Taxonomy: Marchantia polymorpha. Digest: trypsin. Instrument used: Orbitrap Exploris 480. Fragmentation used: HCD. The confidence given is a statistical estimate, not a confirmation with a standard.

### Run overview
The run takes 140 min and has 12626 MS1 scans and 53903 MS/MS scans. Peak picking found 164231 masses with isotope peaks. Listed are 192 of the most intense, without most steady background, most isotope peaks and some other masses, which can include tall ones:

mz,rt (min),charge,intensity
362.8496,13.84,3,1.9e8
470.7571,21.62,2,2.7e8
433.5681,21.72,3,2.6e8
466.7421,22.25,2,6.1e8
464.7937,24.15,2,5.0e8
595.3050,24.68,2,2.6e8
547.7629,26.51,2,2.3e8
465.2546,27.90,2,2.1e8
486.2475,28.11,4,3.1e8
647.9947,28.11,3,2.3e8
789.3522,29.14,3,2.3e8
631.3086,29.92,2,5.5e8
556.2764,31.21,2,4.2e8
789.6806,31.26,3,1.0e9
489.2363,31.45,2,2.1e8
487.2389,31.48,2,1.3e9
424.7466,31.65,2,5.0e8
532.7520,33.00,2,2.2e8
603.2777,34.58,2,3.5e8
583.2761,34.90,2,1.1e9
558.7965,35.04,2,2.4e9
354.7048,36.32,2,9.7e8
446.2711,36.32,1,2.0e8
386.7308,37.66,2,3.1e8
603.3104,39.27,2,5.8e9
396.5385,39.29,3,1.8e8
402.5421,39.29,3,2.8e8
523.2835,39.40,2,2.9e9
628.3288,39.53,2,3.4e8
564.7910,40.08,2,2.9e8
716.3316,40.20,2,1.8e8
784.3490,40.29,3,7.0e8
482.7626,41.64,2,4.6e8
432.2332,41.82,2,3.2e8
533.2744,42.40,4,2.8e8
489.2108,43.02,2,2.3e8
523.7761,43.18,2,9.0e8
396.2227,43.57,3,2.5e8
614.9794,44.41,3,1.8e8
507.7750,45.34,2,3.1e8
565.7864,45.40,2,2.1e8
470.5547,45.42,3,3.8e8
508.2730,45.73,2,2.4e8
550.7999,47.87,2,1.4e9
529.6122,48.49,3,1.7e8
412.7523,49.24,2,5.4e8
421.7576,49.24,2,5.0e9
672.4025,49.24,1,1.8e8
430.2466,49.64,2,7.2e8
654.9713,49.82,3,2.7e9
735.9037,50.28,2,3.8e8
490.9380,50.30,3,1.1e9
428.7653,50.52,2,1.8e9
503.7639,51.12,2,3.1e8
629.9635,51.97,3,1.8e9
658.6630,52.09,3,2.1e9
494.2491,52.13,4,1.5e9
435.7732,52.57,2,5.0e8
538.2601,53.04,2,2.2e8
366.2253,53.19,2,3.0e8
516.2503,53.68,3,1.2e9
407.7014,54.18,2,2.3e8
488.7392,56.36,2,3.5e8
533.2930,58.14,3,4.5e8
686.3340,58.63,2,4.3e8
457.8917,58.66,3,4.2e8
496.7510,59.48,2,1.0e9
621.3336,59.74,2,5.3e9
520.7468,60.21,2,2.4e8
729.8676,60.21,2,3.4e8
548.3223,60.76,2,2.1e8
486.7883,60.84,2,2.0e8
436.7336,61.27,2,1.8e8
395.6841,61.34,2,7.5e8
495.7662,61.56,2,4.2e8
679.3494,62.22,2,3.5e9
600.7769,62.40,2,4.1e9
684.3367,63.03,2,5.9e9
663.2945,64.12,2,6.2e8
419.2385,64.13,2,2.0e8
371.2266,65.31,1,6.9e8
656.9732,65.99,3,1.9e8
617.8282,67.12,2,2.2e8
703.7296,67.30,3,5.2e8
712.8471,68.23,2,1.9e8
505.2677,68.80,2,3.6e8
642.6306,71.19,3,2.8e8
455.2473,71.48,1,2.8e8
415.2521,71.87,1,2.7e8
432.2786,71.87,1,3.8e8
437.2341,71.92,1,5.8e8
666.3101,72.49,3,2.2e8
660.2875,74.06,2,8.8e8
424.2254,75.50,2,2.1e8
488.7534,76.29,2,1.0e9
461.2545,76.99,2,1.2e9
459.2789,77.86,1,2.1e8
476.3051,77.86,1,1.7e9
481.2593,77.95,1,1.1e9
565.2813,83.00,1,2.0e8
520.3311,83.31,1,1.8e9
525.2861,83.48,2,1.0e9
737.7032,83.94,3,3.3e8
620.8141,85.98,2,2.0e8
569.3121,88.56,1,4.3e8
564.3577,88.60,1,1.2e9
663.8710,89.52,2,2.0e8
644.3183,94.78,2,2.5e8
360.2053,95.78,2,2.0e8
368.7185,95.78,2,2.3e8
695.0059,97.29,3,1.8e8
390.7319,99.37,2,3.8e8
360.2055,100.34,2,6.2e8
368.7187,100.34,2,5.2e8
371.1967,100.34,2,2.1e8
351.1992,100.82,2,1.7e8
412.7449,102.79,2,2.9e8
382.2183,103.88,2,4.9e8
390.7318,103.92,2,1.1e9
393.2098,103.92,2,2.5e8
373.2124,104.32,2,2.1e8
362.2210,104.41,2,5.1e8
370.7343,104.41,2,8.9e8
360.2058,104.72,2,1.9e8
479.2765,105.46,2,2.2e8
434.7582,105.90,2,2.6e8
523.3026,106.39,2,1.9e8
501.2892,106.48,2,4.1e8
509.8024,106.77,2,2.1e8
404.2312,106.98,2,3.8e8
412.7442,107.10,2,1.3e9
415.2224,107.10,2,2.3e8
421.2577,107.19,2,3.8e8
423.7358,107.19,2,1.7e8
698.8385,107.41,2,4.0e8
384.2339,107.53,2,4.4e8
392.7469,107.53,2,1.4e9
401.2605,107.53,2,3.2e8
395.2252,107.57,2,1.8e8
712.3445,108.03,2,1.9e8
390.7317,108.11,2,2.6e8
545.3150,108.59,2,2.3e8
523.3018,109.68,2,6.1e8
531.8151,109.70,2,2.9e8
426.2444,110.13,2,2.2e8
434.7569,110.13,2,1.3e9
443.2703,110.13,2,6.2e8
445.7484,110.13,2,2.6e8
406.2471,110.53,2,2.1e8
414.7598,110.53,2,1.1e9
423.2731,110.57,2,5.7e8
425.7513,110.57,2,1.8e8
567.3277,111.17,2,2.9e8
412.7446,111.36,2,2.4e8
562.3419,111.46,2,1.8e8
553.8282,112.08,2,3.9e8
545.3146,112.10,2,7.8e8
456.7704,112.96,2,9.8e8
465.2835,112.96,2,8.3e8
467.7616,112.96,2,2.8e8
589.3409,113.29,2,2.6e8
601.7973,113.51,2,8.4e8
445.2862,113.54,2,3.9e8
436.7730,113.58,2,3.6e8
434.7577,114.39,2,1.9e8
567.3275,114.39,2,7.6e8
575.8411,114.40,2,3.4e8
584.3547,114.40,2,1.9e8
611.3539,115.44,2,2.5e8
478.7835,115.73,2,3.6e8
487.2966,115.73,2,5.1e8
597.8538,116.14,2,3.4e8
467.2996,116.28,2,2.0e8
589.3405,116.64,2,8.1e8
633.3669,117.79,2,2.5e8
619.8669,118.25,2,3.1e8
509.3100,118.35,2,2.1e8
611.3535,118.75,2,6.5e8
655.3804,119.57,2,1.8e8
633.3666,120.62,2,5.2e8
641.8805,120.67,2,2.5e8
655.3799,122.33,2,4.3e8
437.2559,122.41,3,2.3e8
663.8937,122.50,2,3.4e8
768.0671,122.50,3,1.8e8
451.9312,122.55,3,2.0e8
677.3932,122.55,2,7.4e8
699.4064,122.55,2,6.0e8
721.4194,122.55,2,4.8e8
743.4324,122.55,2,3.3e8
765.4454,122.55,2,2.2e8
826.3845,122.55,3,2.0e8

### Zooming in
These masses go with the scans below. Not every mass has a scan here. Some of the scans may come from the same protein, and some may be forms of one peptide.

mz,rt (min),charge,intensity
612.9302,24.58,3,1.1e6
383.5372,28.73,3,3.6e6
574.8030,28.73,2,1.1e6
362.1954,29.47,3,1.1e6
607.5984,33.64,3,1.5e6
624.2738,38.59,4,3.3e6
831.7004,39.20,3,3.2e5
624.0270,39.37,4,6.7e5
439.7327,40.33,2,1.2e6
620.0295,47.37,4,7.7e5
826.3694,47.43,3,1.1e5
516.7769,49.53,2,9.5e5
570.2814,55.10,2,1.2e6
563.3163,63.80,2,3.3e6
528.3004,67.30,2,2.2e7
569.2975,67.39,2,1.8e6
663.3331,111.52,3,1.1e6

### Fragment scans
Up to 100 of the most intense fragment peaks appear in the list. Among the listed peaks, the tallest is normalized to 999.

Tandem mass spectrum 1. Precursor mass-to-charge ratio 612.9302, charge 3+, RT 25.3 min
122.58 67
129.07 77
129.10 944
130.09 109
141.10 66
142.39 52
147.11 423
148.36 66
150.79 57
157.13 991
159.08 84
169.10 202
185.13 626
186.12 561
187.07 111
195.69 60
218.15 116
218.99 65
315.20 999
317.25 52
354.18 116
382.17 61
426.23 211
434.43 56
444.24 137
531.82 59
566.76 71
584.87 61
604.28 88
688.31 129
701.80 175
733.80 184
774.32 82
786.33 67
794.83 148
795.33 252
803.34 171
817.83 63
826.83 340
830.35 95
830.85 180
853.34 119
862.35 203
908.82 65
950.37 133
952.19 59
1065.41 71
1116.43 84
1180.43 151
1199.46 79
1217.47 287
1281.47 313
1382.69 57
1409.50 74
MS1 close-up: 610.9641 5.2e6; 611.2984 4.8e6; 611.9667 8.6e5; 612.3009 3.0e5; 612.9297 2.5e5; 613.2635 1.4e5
Proposed peptide: IAGEGKTDDM[Oxidation]DEDEPAK (prob. 99%)
Peak annotations: 129.07 -> internal AG, 129.10 -> y1-H2O, 130.09 -> y1-NH3, 141.10 -> internal PA-CO, 147.11 -> y1, 157.13 -> a2, 159.08 -> internal GE-CO, 169.10 -> internal PA, 185.13 -> b2, 186.12 -> internal GK, 187.07 -> internal GE, 218.15 -> y2, 315.20 -> y3, 426.23 -> y4-H2O, 444.24 -> y4, 688.31 -> y6, 701.80 -> y13-CH4SO++, 733.80 -> y13++, 794.83 -> y15-CH4SO++, 795.33 -> y15-CH4SO++ iso1, 803.34 -> y7, 817.83 -> y15-H2O++, 826.83 -> y15++, 830.35 -> y16-CH4SO++, 830.85 -> y16-CH4SO++ iso1, 853.34 -> y16-H2O++, 862.35 -> y16++, 950.37 -> y8, 1065.41 -> y9, 1116.43 -> y10-CH4SO, 1180.43 -> y10, 1217.47 -> y11-CH4SO, 1281.47 -> y11

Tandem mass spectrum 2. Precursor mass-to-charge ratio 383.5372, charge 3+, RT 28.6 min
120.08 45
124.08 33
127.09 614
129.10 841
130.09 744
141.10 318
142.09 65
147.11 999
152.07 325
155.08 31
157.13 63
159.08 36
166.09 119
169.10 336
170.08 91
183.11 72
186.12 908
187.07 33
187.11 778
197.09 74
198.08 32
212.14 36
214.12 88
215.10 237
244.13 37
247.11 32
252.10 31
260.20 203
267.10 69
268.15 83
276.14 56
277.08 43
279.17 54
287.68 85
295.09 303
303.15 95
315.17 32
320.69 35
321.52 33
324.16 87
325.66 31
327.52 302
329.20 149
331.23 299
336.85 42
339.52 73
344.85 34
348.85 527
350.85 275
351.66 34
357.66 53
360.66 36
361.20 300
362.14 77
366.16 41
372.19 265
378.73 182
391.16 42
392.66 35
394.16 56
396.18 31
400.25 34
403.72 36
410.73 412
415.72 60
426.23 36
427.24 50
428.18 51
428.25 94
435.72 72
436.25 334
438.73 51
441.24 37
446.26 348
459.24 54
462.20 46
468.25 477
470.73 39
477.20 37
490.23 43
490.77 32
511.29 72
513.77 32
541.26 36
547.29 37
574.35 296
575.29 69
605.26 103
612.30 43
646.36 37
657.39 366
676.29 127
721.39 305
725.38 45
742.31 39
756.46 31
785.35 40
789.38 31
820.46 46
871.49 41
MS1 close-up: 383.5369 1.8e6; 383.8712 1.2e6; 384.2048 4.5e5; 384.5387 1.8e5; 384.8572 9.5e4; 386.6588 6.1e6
Proposed peptide: NVDVM[Oxidation]KDAIK (prob. 99%)
Peak annotations: 129.10 -> y1-H2O, 130.09 -> y1-NH3, 147.11 -> y1, 186.12 -> a2, 197.09 -> b2-NH3, 214.12 -> b2, 260.20 -> y2, 279.17 -> y5-NH3++, 287.68 -> y5++, 315.17 -> internal KDA, 329.20 -> y6-CH4SO++, 331.23 -> y3, 361.20 -> y6++, 362.14 -> internal DVM[Oxidation], 378.73 -> y7-CH4SO++, 391.16 -> internal M[Oxidation]KD, 410.73 -> y7++, 428.25 -> y4-H2O, 436.25 -> y8-CH4SO++, 446.26 -> y4, 459.24 -> y8-H2O++, 462.20 -> internal M[Oxidation]KDA, 468.25 -> y8++, 490.23 -> internal DVM[Oxidation]K, 574.35 -> y5, 657.39 -> y6-CH4SO, 721.39 -> y6, 756.46 -> y7-CH4SO, 820.46 -> y7, 871.49 -> y8-CH4SO

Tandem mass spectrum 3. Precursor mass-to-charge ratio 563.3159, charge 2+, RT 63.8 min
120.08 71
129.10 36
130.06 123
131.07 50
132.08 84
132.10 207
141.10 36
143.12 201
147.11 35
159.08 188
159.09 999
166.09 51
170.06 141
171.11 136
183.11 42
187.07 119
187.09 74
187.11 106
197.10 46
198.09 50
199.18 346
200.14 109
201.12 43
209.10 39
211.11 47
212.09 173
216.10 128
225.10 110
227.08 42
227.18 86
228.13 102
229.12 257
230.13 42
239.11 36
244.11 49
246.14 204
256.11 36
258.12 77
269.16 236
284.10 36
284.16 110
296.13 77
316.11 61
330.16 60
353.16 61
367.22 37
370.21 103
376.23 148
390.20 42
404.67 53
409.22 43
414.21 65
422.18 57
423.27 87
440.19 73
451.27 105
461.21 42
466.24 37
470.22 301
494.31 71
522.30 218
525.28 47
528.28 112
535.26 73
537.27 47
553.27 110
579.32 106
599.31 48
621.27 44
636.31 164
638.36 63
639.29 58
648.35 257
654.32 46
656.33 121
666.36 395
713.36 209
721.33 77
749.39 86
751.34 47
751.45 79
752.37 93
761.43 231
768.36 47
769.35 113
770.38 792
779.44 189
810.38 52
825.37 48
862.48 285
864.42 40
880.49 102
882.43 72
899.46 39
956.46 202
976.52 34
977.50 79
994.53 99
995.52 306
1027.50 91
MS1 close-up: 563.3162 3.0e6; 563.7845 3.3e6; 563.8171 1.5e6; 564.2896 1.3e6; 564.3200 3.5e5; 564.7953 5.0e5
Proposed peptide: LISHAGSLTNL (prob. 99%)
Peak annotations: 132.10 -> y1, 198.09 -> internal AGS-H2O, 199.18 -> a2, 216.10 -> internal AGS, 227.18 -> b2, 228.13 -> y2-H2O, 229.12 -> y2-NH3, 246.14 -> y2, 296.13 -> internal SHA, 330.16 -> y3-NH3, 353.16 -> internal SHAG, 409.22 -> internal ISHA, 423.27 -> a4, 451.27 -> b4, 494.31 -> a5, 522.30 -> b5, 579.32 -> b6, 638.36 -> a7, 648.35 -> b7-H2O, 666.36 -> b7, 751.45 -> a8, 761.43 -> b8-H2O, 779.44 -> b8, 862.48 -> b9-H2O, 880.49 -> b9, 882.43 -> y9-NH3, 899.46 -> y9, 976.52 -> b10-H2O, 977.50 -> b10-NH3, 994.53 -> b10, 995.52 -> y10-NH3

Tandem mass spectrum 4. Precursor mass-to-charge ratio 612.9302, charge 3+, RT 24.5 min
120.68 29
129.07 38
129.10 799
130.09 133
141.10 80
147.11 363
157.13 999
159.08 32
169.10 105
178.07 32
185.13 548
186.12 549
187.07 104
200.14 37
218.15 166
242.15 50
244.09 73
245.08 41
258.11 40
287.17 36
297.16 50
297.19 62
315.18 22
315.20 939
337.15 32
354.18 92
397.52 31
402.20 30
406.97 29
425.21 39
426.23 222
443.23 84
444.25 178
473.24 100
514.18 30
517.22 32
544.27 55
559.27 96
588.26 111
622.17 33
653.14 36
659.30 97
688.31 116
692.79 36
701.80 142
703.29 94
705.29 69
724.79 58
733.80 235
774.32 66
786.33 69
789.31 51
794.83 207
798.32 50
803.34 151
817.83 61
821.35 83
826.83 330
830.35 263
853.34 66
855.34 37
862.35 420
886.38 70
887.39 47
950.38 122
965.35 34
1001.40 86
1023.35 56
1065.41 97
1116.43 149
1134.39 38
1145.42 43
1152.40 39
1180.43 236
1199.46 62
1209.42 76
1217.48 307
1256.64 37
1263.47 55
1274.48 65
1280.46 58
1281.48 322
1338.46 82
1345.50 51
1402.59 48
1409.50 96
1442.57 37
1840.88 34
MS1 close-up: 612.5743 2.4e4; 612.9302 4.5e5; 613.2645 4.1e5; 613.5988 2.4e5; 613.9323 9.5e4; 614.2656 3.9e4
The same precursor as scan 1. Shared peaks include scan 1's y7, y8, y9, y10, y11, y13++, y15++ and y16++.
Proposed peptide: IAGEGKTDDM[Oxidation]DEDEPAK (prob. 99%)
Peak annotations: 129.07 -> internal AG, 129.10 -> y1-H2O, 130.09 -> y1-NH3, 141.10 -> internal PA-CO, 147.11 -> y1, 157.13 -> a2, 159.08 -> internal GE-CO, 169.10 -> internal PA, 185.13 -> b2, 186.12 -> internal GK, 187.07 -> internal GE, 200.14 -> y2-H2O, 218.15 -> y2, 242.15 -> b3, 244.09 -> internal GEG, 245.08 -> internal DE, 258.11 -> internal AGE, 287.17 -> internal GKT, 297.19 -> y3-H2O, 315.20 -> y3, 402.20 -> internal GKTD, 426.23 -> y4-H2O, 444.25 -> y4, 559.27 -> y5, 688.31 -> y6, 701.80 -> y13-CH4SO++, 705.29 -> y12++, 724.79 -> y13-H2O++, 733.80 -> y13++, 789.31 -> y14-H2O++, 794.83 -> y15-CH4SO++, 798.32 -> y14++, 803.34 -> y7, 817.83 -> y15-H2O++, 826.83 -> y15++, 830.35 -> y16-CH4SO++, 853.34 -> y16-H2O++, 862.35 -> y16++, 886.38 -> y8-CH4SO, 950.38 -> y8, 1001.40 -> y9-CH4SO, 1065.41 -> y9, 1116.43 -> y10-CH4SO, 1180.43 -> y10, 1217.48 -> y11-CH4SO, 1263.47 -> y11-H2O, 1281.48 -> y11, 1402.59 -> y13-CH4SO

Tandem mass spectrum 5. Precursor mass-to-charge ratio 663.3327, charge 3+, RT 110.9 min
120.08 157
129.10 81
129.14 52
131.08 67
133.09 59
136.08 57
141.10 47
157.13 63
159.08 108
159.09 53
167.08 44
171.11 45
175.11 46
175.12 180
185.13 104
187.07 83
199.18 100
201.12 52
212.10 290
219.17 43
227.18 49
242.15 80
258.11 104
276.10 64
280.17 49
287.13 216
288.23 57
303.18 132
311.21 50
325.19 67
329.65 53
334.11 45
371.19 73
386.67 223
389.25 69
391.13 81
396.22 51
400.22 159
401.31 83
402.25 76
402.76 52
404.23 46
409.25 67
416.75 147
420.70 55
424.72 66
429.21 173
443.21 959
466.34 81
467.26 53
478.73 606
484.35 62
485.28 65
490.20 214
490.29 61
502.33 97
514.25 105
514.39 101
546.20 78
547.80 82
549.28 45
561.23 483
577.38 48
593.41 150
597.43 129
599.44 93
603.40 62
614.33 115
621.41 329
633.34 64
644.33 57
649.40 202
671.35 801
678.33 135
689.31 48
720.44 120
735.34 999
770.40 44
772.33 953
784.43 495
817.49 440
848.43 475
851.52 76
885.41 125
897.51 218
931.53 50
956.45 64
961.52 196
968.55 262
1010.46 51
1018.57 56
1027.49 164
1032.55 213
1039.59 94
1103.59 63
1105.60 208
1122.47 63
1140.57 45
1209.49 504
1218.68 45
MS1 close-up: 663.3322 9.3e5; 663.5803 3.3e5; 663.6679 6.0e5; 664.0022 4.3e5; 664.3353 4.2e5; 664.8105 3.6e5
Proposed peptide: M[Oxidation]QDVAPNLAALIGEM[Oxidation]VGAR (prob. 99%)
Peak annotations: 175.12 -> y1, 212.10 -> b2-CH4SO, 276.10 -> b2, 303.18 -> y3, 325.19 -> internal PNL, 334.11 -> internal GEM[Oxidation], 391.13 -> b3, 396.22 -> internal APNL, 402.25 -> y4, 424.72 -> y8++, 467.26 -> internal PNLAA, 485.28 -> y5-CH4SO, 490.20 -> b4, 549.28 -> y5, 561.23 -> b5, 614.33 -> y18+++, 671.35 -> y7-CH4SO, 678.33 -> y6, 735.34 -> y7, 772.33 -> b7, 784.43 -> y8-CH4SO, 848.43 -> y8, 885.41 -> b8, 897.51 -> y9-CH4SO, 956.45 -> b9, 961.52 -> y9, 968.55 -> y10-CH4SO, 1010.46 -> b10-NH3, 1027.49 -> b10, 1032.55 -> y10, 1039.59 -> y11-CH4SO, 1103.59 -> y11, 1140.57 -> b11

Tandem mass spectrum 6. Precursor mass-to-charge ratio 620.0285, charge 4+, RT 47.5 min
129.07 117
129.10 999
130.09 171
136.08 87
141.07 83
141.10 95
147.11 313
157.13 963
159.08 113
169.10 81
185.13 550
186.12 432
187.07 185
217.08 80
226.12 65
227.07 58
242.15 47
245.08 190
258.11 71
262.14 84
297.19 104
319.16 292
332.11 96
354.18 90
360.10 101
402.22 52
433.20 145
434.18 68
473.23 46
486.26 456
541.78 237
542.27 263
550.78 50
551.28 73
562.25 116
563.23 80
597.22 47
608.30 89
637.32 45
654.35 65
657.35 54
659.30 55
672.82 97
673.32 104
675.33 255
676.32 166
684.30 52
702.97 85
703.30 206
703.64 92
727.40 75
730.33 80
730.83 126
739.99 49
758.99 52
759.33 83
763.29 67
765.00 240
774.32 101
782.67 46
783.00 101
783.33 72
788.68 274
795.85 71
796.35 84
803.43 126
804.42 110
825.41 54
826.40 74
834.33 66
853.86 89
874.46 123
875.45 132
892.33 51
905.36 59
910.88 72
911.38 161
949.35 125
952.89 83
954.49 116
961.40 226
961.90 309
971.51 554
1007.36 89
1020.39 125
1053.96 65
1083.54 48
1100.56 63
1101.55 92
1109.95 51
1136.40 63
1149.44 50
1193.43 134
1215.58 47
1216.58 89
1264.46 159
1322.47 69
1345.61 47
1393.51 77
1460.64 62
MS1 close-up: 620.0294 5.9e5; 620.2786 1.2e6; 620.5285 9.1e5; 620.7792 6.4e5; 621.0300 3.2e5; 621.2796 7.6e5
Relative to scan 1, the neutral mass is about 640.32 Da heavier. Recurring here: scan 1's b2 and y1. Moved by the same mass, divided by the ion's charge: that scan's y13++ to 1053.96 (y19++ here).
Proposed peptide: IAGEGKTDDMDEDEPAKLENGDK (prob. 99%)
Peak annotations: 129.07 -> internal AG, 129.10 -> y1-H2O, 130.09 -> y1-NH3, 141.10 -> internal PA-CO, 147.11 -> y1, 157.13 -> a2, 159.08 -> internal GE-CO, 169.10 -> internal PA, 185.13 -> b2, 186.12 -> internal GK, 187.07 -> internal GE, 217.08 -> internal TD, 227.07 -> internal DE-H2O, 242.15 -> b3, 245.08 -> internal DE, 258.11 -> internal AGE, 262.14 -> y2, 297.19 -> internal PAK, 319.16 -> y3, 332.11 -> internal TDD, 360.10 -> internal DED, 402.22 -> y7++, 433.20 -> y4, 486.26 -> y9++, 541.78 -> y10-H2O++, 542.27 -> y10-NH3++, 550.78 -> y10++, 562.25 -> y5, 608.30 -> y11++, 657.35 -> b7, 672.82 -> y12++, 673.32 -> y12++ iso1, 675.33 -> y6, 702.97 -> y19+++, 730.33 -> y13++, 730.83 -> y13++ iso1, 765.00 -> y21+++, 788.68 -> y22+++, 795.85 -> y14++, 796.35 -> y14++ iso1, 803.43 -> y7, 874.46 -> y8, 910.88 -> y16++, 952.89 -> y17-NH3++, 954.49 -> y9-NH3, 961.40 -> y17++, 961.90 -> y17++ iso1, 971.51 -> y9, 1053.96 -> y19++, 1083.54 -> y10-NH3, 1100.56 -> y10, 1215.58 -> y11

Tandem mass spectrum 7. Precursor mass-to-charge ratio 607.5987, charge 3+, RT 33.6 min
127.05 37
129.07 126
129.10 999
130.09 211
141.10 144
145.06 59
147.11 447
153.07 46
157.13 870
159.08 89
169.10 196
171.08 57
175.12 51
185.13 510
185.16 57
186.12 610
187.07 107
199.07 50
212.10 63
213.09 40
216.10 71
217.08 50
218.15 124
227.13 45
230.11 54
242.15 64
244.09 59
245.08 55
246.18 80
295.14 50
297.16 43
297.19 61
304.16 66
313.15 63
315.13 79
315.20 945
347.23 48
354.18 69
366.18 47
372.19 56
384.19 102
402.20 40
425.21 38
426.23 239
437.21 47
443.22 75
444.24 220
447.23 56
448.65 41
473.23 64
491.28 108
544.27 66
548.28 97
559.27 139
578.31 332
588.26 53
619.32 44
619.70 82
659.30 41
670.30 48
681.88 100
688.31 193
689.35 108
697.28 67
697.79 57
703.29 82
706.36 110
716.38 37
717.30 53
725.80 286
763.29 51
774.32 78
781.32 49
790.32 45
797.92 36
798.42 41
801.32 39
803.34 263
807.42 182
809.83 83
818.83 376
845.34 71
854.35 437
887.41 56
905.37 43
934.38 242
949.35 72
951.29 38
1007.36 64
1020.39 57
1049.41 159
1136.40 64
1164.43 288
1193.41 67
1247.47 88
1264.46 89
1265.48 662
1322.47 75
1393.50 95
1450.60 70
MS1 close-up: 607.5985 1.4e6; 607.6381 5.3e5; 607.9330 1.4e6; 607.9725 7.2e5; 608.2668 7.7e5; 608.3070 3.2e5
Against scan 1, the neutral mass is about 15.99 Da lighter. Shared peaks include that scan's b2, y1, y2, y3, y4, y6 and y7. Shifted by that mass, divided by the ion's charge: that scan's y8 to 934.38, y9 to 1049.41, y10 to 1164.43, y11 to 1265.48, y13++ to 725.80.
Proposed peptide: IAGEGKTDDMDEDEPAK (prob. 99%)
Peak annotations: 129.07 -> internal AG, 129.10 -> y1-H2O, 130.09 -> y1-NH3, 141.10 -> internal PA-CO, 147.11 -> y1, 157.13 -> a2, 159.08 -> internal GE-CO, 169.10 -> internal PA, 185.13 -> b2, 186.12 -> internal GK, 187.07 -> internal GE, 199.07 -> internal TD-H2O, 217.08 -> internal TD, 218.15 -> y2, 242.15 -> b3, 244.09 -> internal GEG, 245.08 -> internal DE, 297.19 -> y3-H2O, 315.13 -> internal AGEG, 315.20 -> y3, 372.19 -> internal GEGK, 402.20 -> internal GKTD, 426.23 -> y4-H2O, 444.24 -> y4, 559.27 -> y5, 670.30 -> y6-H2O, 688.31 -> y6, 725.80 -> y13++, 781.32 -> y14-H2O++, 790.32 -> y14++, 803.34 -> y7, 809.83 -> y15-H2O++, 818.83 -> y15++, 845.34 -> y16-H2O++, 854.35 -> y16++, 887.41 -> b9, 934.38 -> y8, 1049.41 -> y9, 1164.43 -> y10, 1247.47 -> y11-H2O, 1265.48 -> y11, 1450.60 -> y13

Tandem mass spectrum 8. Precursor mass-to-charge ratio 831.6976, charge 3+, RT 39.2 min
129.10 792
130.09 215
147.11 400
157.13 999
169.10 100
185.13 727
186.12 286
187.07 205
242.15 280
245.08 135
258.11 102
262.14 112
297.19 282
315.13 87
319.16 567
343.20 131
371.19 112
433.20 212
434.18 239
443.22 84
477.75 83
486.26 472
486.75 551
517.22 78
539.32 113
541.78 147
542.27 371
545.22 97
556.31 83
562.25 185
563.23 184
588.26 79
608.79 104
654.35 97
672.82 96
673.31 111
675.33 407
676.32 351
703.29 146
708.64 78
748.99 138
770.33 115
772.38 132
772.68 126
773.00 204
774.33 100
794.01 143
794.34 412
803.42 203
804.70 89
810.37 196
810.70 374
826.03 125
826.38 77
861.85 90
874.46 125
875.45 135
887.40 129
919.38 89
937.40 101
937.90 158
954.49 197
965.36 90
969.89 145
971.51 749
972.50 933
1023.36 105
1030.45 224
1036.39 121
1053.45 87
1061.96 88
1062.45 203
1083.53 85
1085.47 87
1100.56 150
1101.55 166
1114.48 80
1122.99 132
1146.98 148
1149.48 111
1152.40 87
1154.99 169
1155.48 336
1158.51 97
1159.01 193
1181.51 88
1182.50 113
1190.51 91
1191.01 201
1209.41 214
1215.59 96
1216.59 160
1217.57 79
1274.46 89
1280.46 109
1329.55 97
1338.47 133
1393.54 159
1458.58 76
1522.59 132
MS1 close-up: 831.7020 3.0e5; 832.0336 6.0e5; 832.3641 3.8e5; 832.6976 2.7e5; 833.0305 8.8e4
Relative to scan 6, this peptide measures about 15.99 Da heavier. The peaks in common include scan 6's y6, y7, y8, y9, y9++, y10, y11 and y12++. Moved by the same mass, divided by the ion's charge: scan 6's y19++ to 1061.96, y21+++ to 770.33, y22+++ to 794.01.
Proposed peptide: IAGEGKTDDM[Oxidation]DEDEPAKLENGDK (prob. 99%)
Peak annotations: 129.10 -> y1-H2O, 130.09 -> y1-NH3, 147.11 -> y1, 157.13 -> a2, 169.10 -> internal PA, 185.13 -> b2, 186.12 -> internal GK, 187.07 -> internal GE, 242.15 -> b3, 245.08 -> internal DE, 258.11 -> internal AGE, 262.14 -> y2, 297.19 -> internal PAK, 315.13 -> internal AGEG, 319.16 -> y3, 343.20 -> a4, 371.19 -> b4, 433.20 -> y4, 477.75 -> y9-NH3++, 486.26 -> y9++, 539.32 -> internal PAKLE, 541.78 -> y10-H2O++, 542.27 -> y10-NH3++, 545.22 -> y5-NH3, 556.31 -> b6, 562.25 -> y5, 672.82 -> y12++, 673.31 -> y12++ iso1, 675.33 -> y6, 770.33 -> y21+++, 772.38 -> b8, 794.01 -> y22+++, 803.42 -> y7, 810.37 -> p-CH4SO+++, 810.70 -> p-CH4SO+++ iso1, 826.03 -> p-NH3+++, 874.46 -> y8, 954.49 -> y9-NH3, 971.51 -> y9, 1053.45 -> y19-NH3++, 1061.96 -> y19++, 1062.45 -> y19++ iso1, 1083.53 -> y10-NH3, 1085.47 -> b11-CH4SO, 1100.56 -> y10, 1122.99 -> y21-CH4SO++, 1149.48 -> b11, 1154.99 -> y21++, 1155.48 -> y21++ iso1, 1158.51 -> y22-CH4SO++, 1159.01 -> y22-CH4SO++ iso1, 1181.51 -> y22-H2O++, 1190.51 -> y22++, 1191.01 -> y22++ iso1, 1215.59 -> y11, 1329.55 -> b13-CH4SO, 1393.54 -> b13, 1458.58 -> b14-CH4SO, 1522.59 -> b14

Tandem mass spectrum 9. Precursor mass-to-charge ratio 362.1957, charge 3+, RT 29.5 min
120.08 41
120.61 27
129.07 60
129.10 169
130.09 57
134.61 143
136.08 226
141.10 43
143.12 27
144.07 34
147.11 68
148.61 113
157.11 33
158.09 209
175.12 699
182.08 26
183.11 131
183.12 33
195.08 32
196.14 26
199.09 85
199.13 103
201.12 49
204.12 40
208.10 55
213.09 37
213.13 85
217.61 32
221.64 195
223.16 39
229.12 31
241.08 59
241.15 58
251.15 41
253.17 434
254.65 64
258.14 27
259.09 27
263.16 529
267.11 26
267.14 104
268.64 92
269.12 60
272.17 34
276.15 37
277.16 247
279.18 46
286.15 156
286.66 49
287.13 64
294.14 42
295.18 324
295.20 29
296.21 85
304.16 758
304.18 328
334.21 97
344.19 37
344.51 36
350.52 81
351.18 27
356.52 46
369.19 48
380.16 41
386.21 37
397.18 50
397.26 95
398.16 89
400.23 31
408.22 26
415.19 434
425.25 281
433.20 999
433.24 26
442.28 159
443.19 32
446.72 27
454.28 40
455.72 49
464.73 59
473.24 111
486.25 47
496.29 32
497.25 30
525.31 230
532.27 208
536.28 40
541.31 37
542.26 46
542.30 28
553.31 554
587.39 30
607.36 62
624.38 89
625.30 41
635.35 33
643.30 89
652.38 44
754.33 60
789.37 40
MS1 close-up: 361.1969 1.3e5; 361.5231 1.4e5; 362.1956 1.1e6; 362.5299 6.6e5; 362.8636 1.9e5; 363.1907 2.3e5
Proposed peptide: [Delta:H(2)C(2)]-LREQVEER (prob. 90%)
Peak annotations: 148.61 -> b2++, 157.11 -> y1-H2O, 158.09 -> y1-NH3, 175.12 -> y1, 201.12 -> internal VE-CO, 204.12 -> b3-H2O++, 208.10 -> y3-H2O++, 213.13 -> b3++, 229.12 -> internal VE, 241.08 -> internal EE-H2O, 259.09 -> internal EE, 268.64 -> b4-NH3++, 277.16 -> b4++, 279.18 -> b2-NH3, 286.15 -> y2-H2O, 287.13 -> y2-NH3, 296.21 -> b2, 304.16 -> y2, 356.52 -> p-NH3+++, 397.26 -> a3, 408.22 -> b3-NH3, 415.19 -> y3-H2O, 425.25 -> b3, 433.20 -> y3, 464.73 -> y7-NH3++, 473.24 -> y7++, 525.31 -> a4, 532.27 -> y4, 536.28 -> b4-NH3, 553.31 -> b4, 624.38 -> a5, 635.35 -> b5-NH3, 643.30 -> y5-NH3, 652.38 -> b5, 789.37 -> y6

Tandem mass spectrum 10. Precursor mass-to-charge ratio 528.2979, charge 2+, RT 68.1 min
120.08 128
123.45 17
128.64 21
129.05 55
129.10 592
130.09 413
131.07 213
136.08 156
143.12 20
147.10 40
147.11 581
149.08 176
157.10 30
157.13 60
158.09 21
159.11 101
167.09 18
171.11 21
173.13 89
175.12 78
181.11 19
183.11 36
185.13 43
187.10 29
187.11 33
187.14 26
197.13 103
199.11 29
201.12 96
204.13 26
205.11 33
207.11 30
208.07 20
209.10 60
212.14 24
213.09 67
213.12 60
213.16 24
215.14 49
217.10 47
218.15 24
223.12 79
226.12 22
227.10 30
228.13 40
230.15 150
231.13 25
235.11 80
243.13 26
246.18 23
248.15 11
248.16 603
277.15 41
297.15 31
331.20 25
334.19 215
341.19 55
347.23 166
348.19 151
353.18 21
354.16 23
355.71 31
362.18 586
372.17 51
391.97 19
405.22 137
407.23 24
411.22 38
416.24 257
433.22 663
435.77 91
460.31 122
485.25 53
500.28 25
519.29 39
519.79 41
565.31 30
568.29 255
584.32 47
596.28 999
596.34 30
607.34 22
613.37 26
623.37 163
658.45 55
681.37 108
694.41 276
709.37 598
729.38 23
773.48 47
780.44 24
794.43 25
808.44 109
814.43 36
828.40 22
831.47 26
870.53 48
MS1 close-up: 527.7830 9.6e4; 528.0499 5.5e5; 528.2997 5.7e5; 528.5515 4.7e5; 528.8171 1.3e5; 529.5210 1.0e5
Proposed peptide: [Gln->pyro-Glu]-QLHAYLVTK (prob. 99%)
Peak annotations: 129.10 -> y1-H2O, 130.09 -> y1-NH3, 136.08 -> Imm-Y, 147.11 -> y1, 173.13 -> internal VT-CO, 181.11 -> internal HA-CO, 183.11 -> internal VT-H2O, 197.13 -> a2, 201.12 -> internal VT, 207.11 -> b2-H2O, 209.10 -> internal HA, 213.16 -> internal LV, 230.15 -> y2-H2O, 231.13 -> y2-NH3, 235.11 -> internal AY, 248.16 -> y2, 277.15 -> internal YL, 334.19 -> a3, 347.23 -> y3, 348.19 -> internal AYL, 362.18 -> b3, 372.17 -> internal HAY, 405.22 -> a4, 407.23 -> y7-H2O++, 416.24 -> y7++, 433.22 -> b4, 460.31 -> y4, 485.25 -> internal LHAY, 519.29 -> p-H2O++, 519.79 -> p-H2O++ iso1, 568.29 -> a5, 596.28 -> b5, 623.37 -> y5, 681.37 -> a6, 694.41 -> y6, 709.37 -> b6, 780.44 -> a7, 808.44 -> b7, 831.47 -> y7

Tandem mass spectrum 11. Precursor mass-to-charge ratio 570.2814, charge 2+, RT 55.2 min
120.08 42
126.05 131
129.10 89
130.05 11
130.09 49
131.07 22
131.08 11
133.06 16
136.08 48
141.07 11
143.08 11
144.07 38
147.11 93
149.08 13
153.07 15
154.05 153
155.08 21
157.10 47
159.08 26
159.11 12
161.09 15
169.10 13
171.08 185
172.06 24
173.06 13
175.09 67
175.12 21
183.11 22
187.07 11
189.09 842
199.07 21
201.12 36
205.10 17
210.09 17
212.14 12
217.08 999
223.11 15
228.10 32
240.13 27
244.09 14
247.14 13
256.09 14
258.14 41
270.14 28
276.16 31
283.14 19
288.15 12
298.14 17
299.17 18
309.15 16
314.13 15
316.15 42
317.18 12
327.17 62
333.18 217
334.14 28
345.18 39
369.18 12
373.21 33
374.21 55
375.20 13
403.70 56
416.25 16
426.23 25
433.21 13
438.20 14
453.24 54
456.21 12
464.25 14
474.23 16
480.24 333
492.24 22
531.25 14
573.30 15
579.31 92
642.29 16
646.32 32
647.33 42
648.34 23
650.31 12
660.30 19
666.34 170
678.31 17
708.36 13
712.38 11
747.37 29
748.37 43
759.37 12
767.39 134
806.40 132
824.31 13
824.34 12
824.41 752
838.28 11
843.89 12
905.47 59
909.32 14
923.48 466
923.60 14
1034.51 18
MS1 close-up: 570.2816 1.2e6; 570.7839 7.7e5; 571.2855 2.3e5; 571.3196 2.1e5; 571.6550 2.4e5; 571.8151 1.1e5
Proposed peptide: SEVGTSVFGEK (prob. 99%)
Peak annotations: 120.08 -> Imm-F, 129.10 -> y1-H2O, 130.09 -> y1-NH3, 131.08 -> internal GT-CO, 141.07 -> internal GT-H2O, 147.11 -> y1, 157.10 -> internal VG, 159.08 -> internal GT, 187.07 -> internal GE, 189.09 -> a2, 199.07 -> b2-H2O, 205.10 -> internal FG, 217.08 -> b2, 247.14 -> internal VF, 258.14 -> y2-H2O, 276.16 -> y2, 288.15 -> a3, 298.14 -> b3-H2O, 316.15 -> b3, 333.18 -> y3, 334.14 -> internal FGE, 345.18 -> internal VGTS, 375.20 -> y7-H2O++, 403.70 -> y8-H2O++, 433.21 -> internal VFGE, 453.24 -> y9-H2O++, 480.24 -> y4, 579.31 -> y5, 648.34 -> y6-H2O, 666.34 -> y6, 767.39 -> y7, 806.40 -> y8-H2O, 824.41 -> y8, 905.47 -> y9-H2O, 923.48 -> y9, 1034.51 -> y10-H2O

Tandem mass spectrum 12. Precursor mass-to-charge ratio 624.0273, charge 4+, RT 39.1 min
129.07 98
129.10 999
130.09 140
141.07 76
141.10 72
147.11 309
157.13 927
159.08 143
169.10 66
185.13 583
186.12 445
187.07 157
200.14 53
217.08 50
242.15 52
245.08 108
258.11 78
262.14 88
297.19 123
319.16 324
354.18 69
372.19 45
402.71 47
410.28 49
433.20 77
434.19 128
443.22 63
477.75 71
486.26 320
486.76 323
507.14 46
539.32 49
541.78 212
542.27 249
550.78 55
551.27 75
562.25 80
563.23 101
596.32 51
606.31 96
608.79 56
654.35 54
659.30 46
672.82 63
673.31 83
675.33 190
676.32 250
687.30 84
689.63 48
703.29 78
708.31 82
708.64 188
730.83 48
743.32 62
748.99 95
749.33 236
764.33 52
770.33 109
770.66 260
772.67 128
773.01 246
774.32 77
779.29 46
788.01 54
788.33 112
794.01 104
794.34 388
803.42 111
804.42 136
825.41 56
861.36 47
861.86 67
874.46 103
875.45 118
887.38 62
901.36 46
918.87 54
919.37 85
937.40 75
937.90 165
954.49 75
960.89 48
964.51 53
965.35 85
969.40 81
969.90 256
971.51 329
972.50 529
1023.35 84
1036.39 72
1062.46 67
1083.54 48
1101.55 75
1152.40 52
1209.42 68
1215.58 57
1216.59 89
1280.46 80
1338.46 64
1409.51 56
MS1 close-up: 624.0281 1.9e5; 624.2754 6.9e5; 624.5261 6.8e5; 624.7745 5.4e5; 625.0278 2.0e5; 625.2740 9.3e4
Same neutral mass as scan 8, in a different charge state and at about the same time. Shared peaks include that scan's y7, y8, y9, y9++, y11, y12++, y21+++ and y22+++.
Proposed peptide: IAGEGKTDDM[Oxidation]DEDEPAKLENGDK (prob. 99%)
Peak annotations: 129.10 -> y1-H2O, 130.09 -> y1-NH3, 147.11 -> y1, 157.13 -> a2, 185.13 -> b2, 242.15 -> b3, 258.11 -> internal AGE, 262.14 -> y2, 297.19 -> internal PAK, 319.16 -> y3, 372.19 -> internal GEGK, 410.28 -> internal PAKL, 433.20 -> y4, 477.75 -> y9-NH3++, 486.26 -> y9++, 507.14 -> internal DM[Oxidation]DE, 539.32 -> internal PAKLE, 541.78 -> y10-H2O++, 542.27 -> y10-NH3++, 550.78 -> y10++, 562.25 -> y5, 672.82 -> y12++, 673.31 -> y12++ iso1, 675.33 -> y6, 708.31 -> y19+++, 708.64 -> y19+++ iso1, 770.33 -> y21+++, 770.66 -> y21+++ iso1, 794.01 -> y22+++, 803.42 -> y7, 861.36 -> y15++, 861.86 -> y15++ iso1, 874.46 -> y8, 918.87 -> y16++, 919.37 -> y16++ iso1, 937.40 -> y17-CH4SO++, 937.90 -> y17-CH4SO++ iso1, 954.49 -> y9-NH3, 960.89 -> y17-NH3++, 969.40 -> y17++, 971.51 -> y9, 1083.54 -> y10-NH3, 1215.58 -> y11

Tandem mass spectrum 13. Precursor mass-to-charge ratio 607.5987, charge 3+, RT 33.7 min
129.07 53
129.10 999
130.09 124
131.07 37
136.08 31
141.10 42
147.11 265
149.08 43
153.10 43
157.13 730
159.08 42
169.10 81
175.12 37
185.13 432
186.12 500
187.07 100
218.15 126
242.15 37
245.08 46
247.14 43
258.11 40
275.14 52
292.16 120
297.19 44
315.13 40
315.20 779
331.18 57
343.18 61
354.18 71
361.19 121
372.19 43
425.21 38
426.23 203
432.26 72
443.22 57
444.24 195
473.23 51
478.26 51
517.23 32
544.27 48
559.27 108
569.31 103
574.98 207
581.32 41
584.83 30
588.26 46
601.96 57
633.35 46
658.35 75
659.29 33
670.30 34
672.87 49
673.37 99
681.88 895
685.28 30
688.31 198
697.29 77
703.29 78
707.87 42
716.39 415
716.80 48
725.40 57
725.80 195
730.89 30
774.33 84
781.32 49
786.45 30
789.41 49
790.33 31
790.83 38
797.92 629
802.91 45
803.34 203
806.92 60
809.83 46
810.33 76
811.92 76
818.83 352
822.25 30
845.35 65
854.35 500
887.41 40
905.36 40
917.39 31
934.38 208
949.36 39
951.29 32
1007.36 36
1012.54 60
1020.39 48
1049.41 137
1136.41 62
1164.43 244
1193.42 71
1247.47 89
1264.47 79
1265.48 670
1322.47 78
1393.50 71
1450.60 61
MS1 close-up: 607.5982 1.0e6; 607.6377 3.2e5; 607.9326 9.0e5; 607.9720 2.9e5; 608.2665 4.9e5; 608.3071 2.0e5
Same precursor as scan 7 and at about the same time. The peaks in common include that scan's y9, y10, y11, y13, y13++, y14++, y15++ and y16++.
Proposed peptide: IAGEGKTDDMDEDEPAK (prob. 99%)
Peak annotations: 129.07 -> internal AG, 129.10 -> y1-H2O, 130.09 -> y1-NH3, 141.10 -> internal PA-CO, 147.11 -> y1, 157.13 -> a2, 159.08 -> internal GE-CO, 169.10 -> internal PA, 185.13 -> b2, 186.12 -> internal GK, 187.07 -> internal GE, 218.15 -> y2, 242.15 -> b3, 245.08 -> internal DE, 258.11 -> internal AGE, 297.19 -> y3-H2O, 315.13 -> internal AGEG, 315.20 -> y3, 372.19 -> internal GEGK, 426.23 -> y4-H2O, 444.24 -> y4, 559.27 -> y5, 670.30 -> y6-H2O, 688.31 -> y6, 697.29 -> y12++, 716.80 -> y13-H2O++, 725.80 -> y13++, 781.32 -> y14-H2O++, 790.33 -> y14++, 790.83 -> y14++ iso1, 803.34 -> y7, 809.83 -> y15-H2O++, 810.33 -> y15-NH3++, 818.83 -> y15++, 845.35 -> y16-H2O++, 854.35 -> y16++, 887.41 -> b9, 934.38 -> y8, 1049.41 -> y9, 1164.43 -> y10, 1247.47 -> y11-H2O, 1265.48 -> y11, 1450.60 -> y13

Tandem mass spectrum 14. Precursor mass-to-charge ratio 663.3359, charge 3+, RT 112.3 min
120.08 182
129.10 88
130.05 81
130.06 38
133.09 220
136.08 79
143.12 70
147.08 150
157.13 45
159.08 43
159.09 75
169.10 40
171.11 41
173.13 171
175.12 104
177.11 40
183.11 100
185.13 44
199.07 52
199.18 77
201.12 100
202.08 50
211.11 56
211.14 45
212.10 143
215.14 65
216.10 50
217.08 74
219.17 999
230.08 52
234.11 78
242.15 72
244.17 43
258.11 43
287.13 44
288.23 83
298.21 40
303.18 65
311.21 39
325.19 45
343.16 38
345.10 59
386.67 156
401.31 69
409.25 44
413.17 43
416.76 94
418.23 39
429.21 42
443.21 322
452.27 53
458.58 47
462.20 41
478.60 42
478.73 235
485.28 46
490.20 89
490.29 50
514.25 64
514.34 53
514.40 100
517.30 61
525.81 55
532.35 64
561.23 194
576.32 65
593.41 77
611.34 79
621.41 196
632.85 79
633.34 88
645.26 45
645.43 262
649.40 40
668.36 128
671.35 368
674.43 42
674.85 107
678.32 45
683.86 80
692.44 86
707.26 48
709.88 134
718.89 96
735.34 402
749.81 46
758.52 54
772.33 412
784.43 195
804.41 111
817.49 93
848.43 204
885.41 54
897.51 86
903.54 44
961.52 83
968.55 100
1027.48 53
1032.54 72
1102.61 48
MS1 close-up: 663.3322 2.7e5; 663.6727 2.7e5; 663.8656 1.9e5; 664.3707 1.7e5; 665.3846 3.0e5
The same precursor as scan 5. Recurring here: scan 5's b10, y1, y3, y6, y7, y8, y9 and y10.
Proposed peptide: M[Oxidation]QDVAPNLAALIGEM[Oxidation]VGAR (prob. 99%)
Peak annotations: 175.12 -> y1, 212.10 -> b2-CH4SO, 303.18 -> y3, 462.20 -> a4, 485.28 -> y5-CH4SO, 490.20 -> b4, 561.23 -> b5, 671.35 -> y7-CH4SO, 678.32 -> y6, 735.34 -> y7, 772.33 -> b7, 784.43 -> y8-CH4SO, 848.43 -> y8, 885.41 -> b8, 897.51 -> y9-CH4SO, 961.52 -> y9, 968.55 -> y10-CH4SO, 1027.48 -> b10, 1032.54 -> y10

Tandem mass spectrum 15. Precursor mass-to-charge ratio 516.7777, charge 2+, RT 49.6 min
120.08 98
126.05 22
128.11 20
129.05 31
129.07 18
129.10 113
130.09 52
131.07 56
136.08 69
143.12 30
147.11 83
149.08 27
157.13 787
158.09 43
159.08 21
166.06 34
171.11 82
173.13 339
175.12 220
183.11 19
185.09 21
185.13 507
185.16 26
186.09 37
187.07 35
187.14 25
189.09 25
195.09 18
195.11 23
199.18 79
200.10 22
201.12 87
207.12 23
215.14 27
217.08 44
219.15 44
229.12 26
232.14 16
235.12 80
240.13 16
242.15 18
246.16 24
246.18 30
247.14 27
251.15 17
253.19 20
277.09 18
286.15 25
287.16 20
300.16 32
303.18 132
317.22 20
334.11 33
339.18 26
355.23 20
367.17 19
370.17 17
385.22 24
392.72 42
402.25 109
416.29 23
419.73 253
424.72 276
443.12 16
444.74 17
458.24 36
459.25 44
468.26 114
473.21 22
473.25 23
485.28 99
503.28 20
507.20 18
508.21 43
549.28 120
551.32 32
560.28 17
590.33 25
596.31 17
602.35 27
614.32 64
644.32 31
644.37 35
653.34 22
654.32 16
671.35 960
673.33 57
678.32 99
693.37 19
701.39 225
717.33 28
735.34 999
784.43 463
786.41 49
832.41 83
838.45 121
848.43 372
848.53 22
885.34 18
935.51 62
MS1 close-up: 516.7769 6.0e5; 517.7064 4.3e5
Against scan 5, the neutral mass is about 955.44 Da lighter. The peaks in common include that scan's y1, y3, y4, y5, y6, y7, y8 and y8++.
Proposed peptide: ALIGEM[Oxidation]VGAR (prob. 99%)
Peak annotations: 129.07 -> internal GA, 143.12 -> internal IG-CO, 157.13 -> a2, 158.09 -> y1-NH3, 159.08 -> internal GE-CO, 171.11 -> internal IG, 175.12 -> y1, 185.13 -> b2, 187.07 -> internal GE, 246.16 -> y2, 277.09 -> internal EM[Oxidation], 286.15 -> y3-NH3, 300.16 -> internal IGE, 303.18 -> y3, 334.11 -> internal GEM[Oxidation], 355.23 -> b4, 385.22 -> y4-NH3, 392.72 -> y8-CH4SO++, 402.25 -> y4, 424.72 -> y8++, 485.28 -> y5-CH4SO, 549.28 -> y5, 614.32 -> y6-CH4SO, 671.35 -> y7-CH4SO, 678.32 -> y6, 717.33 -> y7-H2O, 735.34 -> y7, 784.43 -> y8-CH4SO, 848.43 -> y8

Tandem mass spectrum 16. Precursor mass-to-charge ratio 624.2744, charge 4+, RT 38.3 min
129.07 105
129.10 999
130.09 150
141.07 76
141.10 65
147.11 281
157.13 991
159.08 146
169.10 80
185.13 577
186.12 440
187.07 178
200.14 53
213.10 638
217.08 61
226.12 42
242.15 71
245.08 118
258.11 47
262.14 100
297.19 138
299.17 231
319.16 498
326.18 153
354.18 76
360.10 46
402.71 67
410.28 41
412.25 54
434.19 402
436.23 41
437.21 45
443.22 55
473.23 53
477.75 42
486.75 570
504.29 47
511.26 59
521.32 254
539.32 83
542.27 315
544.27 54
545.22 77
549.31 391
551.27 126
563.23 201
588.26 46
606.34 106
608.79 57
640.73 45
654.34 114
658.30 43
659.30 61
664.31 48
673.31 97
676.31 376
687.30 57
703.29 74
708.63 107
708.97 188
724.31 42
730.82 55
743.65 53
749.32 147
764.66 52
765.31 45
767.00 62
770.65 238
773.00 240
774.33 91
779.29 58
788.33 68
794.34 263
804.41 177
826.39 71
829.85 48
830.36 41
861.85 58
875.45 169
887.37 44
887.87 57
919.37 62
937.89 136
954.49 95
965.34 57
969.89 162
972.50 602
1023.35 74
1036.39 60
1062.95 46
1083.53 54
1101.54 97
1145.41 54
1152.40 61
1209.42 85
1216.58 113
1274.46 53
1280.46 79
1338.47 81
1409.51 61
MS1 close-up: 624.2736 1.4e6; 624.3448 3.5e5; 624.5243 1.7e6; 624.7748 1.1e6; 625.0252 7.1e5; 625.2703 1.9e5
Against scan 12, the neutral mass is about 0.99 Da heavier. The peaks in common include scan 12's b2, b3, y1, y2 and y3. Shifted by that mass: scan 12's y4 to 434.19, y5 to 563.23, y6 to 676.31, y7 to 804.41, y8 to 875.45.
Proposed peptide: IAGEGKTDDM[Oxidation]DEDEPAKLEN[Deamidated]GDK (prob. 99%)
Peak annotations: 129.07 -> internal AG, 129.10 -> y1-H2O, 130.09 -> y1-NH3, 141.10 -> internal PA-CO, 147.11 -> y1, 157.13 -> a2, 159.08 -> internal GE-CO, 169.10 -> internal PA, 185.13 -> b2, 186.12 -> internal GK, 187.07 -> internal GE, 200.14 -> internal AK, 217.08 -> internal TD, 242.15 -> b3, 245.08 -> internal DE, 258.11 -> internal AGE, 262.14 -> y2, 297.19 -> internal PAK, 319.16 -> y3, 360.10 -> internal DED, 402.71 -> y7++, 410.28 -> internal PAKL, 434.19 -> y4, 477.75 -> y9-H2O++, 486.75 -> y9++, 539.32 -> internal PAKLE, 542.27 -> y10-H2O++, 545.22 -> y5-H2O, 551.27 -> y10++, 563.23 -> y5, 608.79 -> y11++, 654.34 -> internal PAKLEN[Deamidated], 658.30 -> y6-H2O, 673.31 -> y12++, 676.31 -> y6, 708.63 -> y19+++, 708.97 -> y19+++ iso1, 730.82 -> y13++, 770.65 -> y21+++, 794.34 -> y22+++, 804.41 -> y7, 861.85 -> y15++, 875.45 -> y8, 887.37 -> y16-CH4SO++, 887.87 -> y16-CH4SO++ iso1, 919.37 -> y16++, 937.89 -> y17-CH4SO++, 954.49 -> y9-H2O, 969.89 -> y17++, 972.50 -> y9, 1083.53 -> y10-H2O, 1101.54 -> y10

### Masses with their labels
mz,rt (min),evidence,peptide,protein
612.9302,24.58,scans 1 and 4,IAGEGKTDDM[Oxidation]DEDEPAK,Nucleolar protein 56 (A0A176VUP9)
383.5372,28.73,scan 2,NVDVM[Oxidation]KDAIK,Nucleolar protein 56 (A0A176VUP9)
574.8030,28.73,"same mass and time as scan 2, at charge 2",NVDVM[Oxidation]KDAIK,Nucleolar protein 56 (A0A176VUP9)
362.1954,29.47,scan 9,[Delta:H(2)C(2)]-LREQVEER,Nucleolar protein 56 (A0A176VUP9)
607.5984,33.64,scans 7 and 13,IAGEGKTDDMDEDEPAK,Nucleolar protein 56 (A0A176VUP9)
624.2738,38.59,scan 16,IAGEGKTDDM[Oxidation]DEDEPAKLEN[Deamidated]GDK,Nucleolar protein 56 (A0A176VUP9)
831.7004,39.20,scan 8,IAGEGKTDDM[Oxidation]DEDEPAKLENGDK,Nucleolar protein 56 (A0A176VUP9)
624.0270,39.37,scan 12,IAGEGKTDDM[Oxidation]DEDEPAKLENGDK,Nucleolar protein 56 (A0A176VUP9)
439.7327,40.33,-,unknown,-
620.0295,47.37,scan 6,IAGEGKTDDMDEDEPAKLENGDK,Nucleolar protein 56 (A0A176VUP9)
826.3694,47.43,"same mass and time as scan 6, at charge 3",IAGEGKTDDMDEDEPAKLENGDK,Nucleolar protein 56 (A0A176VUP9)
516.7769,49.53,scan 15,ALIGEM[Oxidation]VGAR,Nucleolar protein 56 (A0A176VUP9)
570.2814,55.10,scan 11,SEVGTSVFGEK,Nucleolar protein 56 (A0A176VUP9)
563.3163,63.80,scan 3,LISHAGSLTNL,Nucleolar protein 56 (A0A176VUP9)
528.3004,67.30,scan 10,[Gln->pyro-Glu]-QLHAYLVTK,Nucleolar protein 56 (A0A176VUP9)
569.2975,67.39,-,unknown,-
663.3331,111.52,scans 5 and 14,M[Oxidation]QDVAPNLAALIGEM[Oxidation]VGAR,Nucleolar protein 56 (A0A176VUP9)

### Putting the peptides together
- Scans 1, 2, 3, 4, 5, 6, 7, 8, 9, 10, 11, 12, 13, 14, 15 and 16: 9 peptides of Nucleolar protein 56 (AXG93_2415s1090, A0A176VUP9). These scans cover residues 327-365, 433-451 and 464-496 of its 618 residues.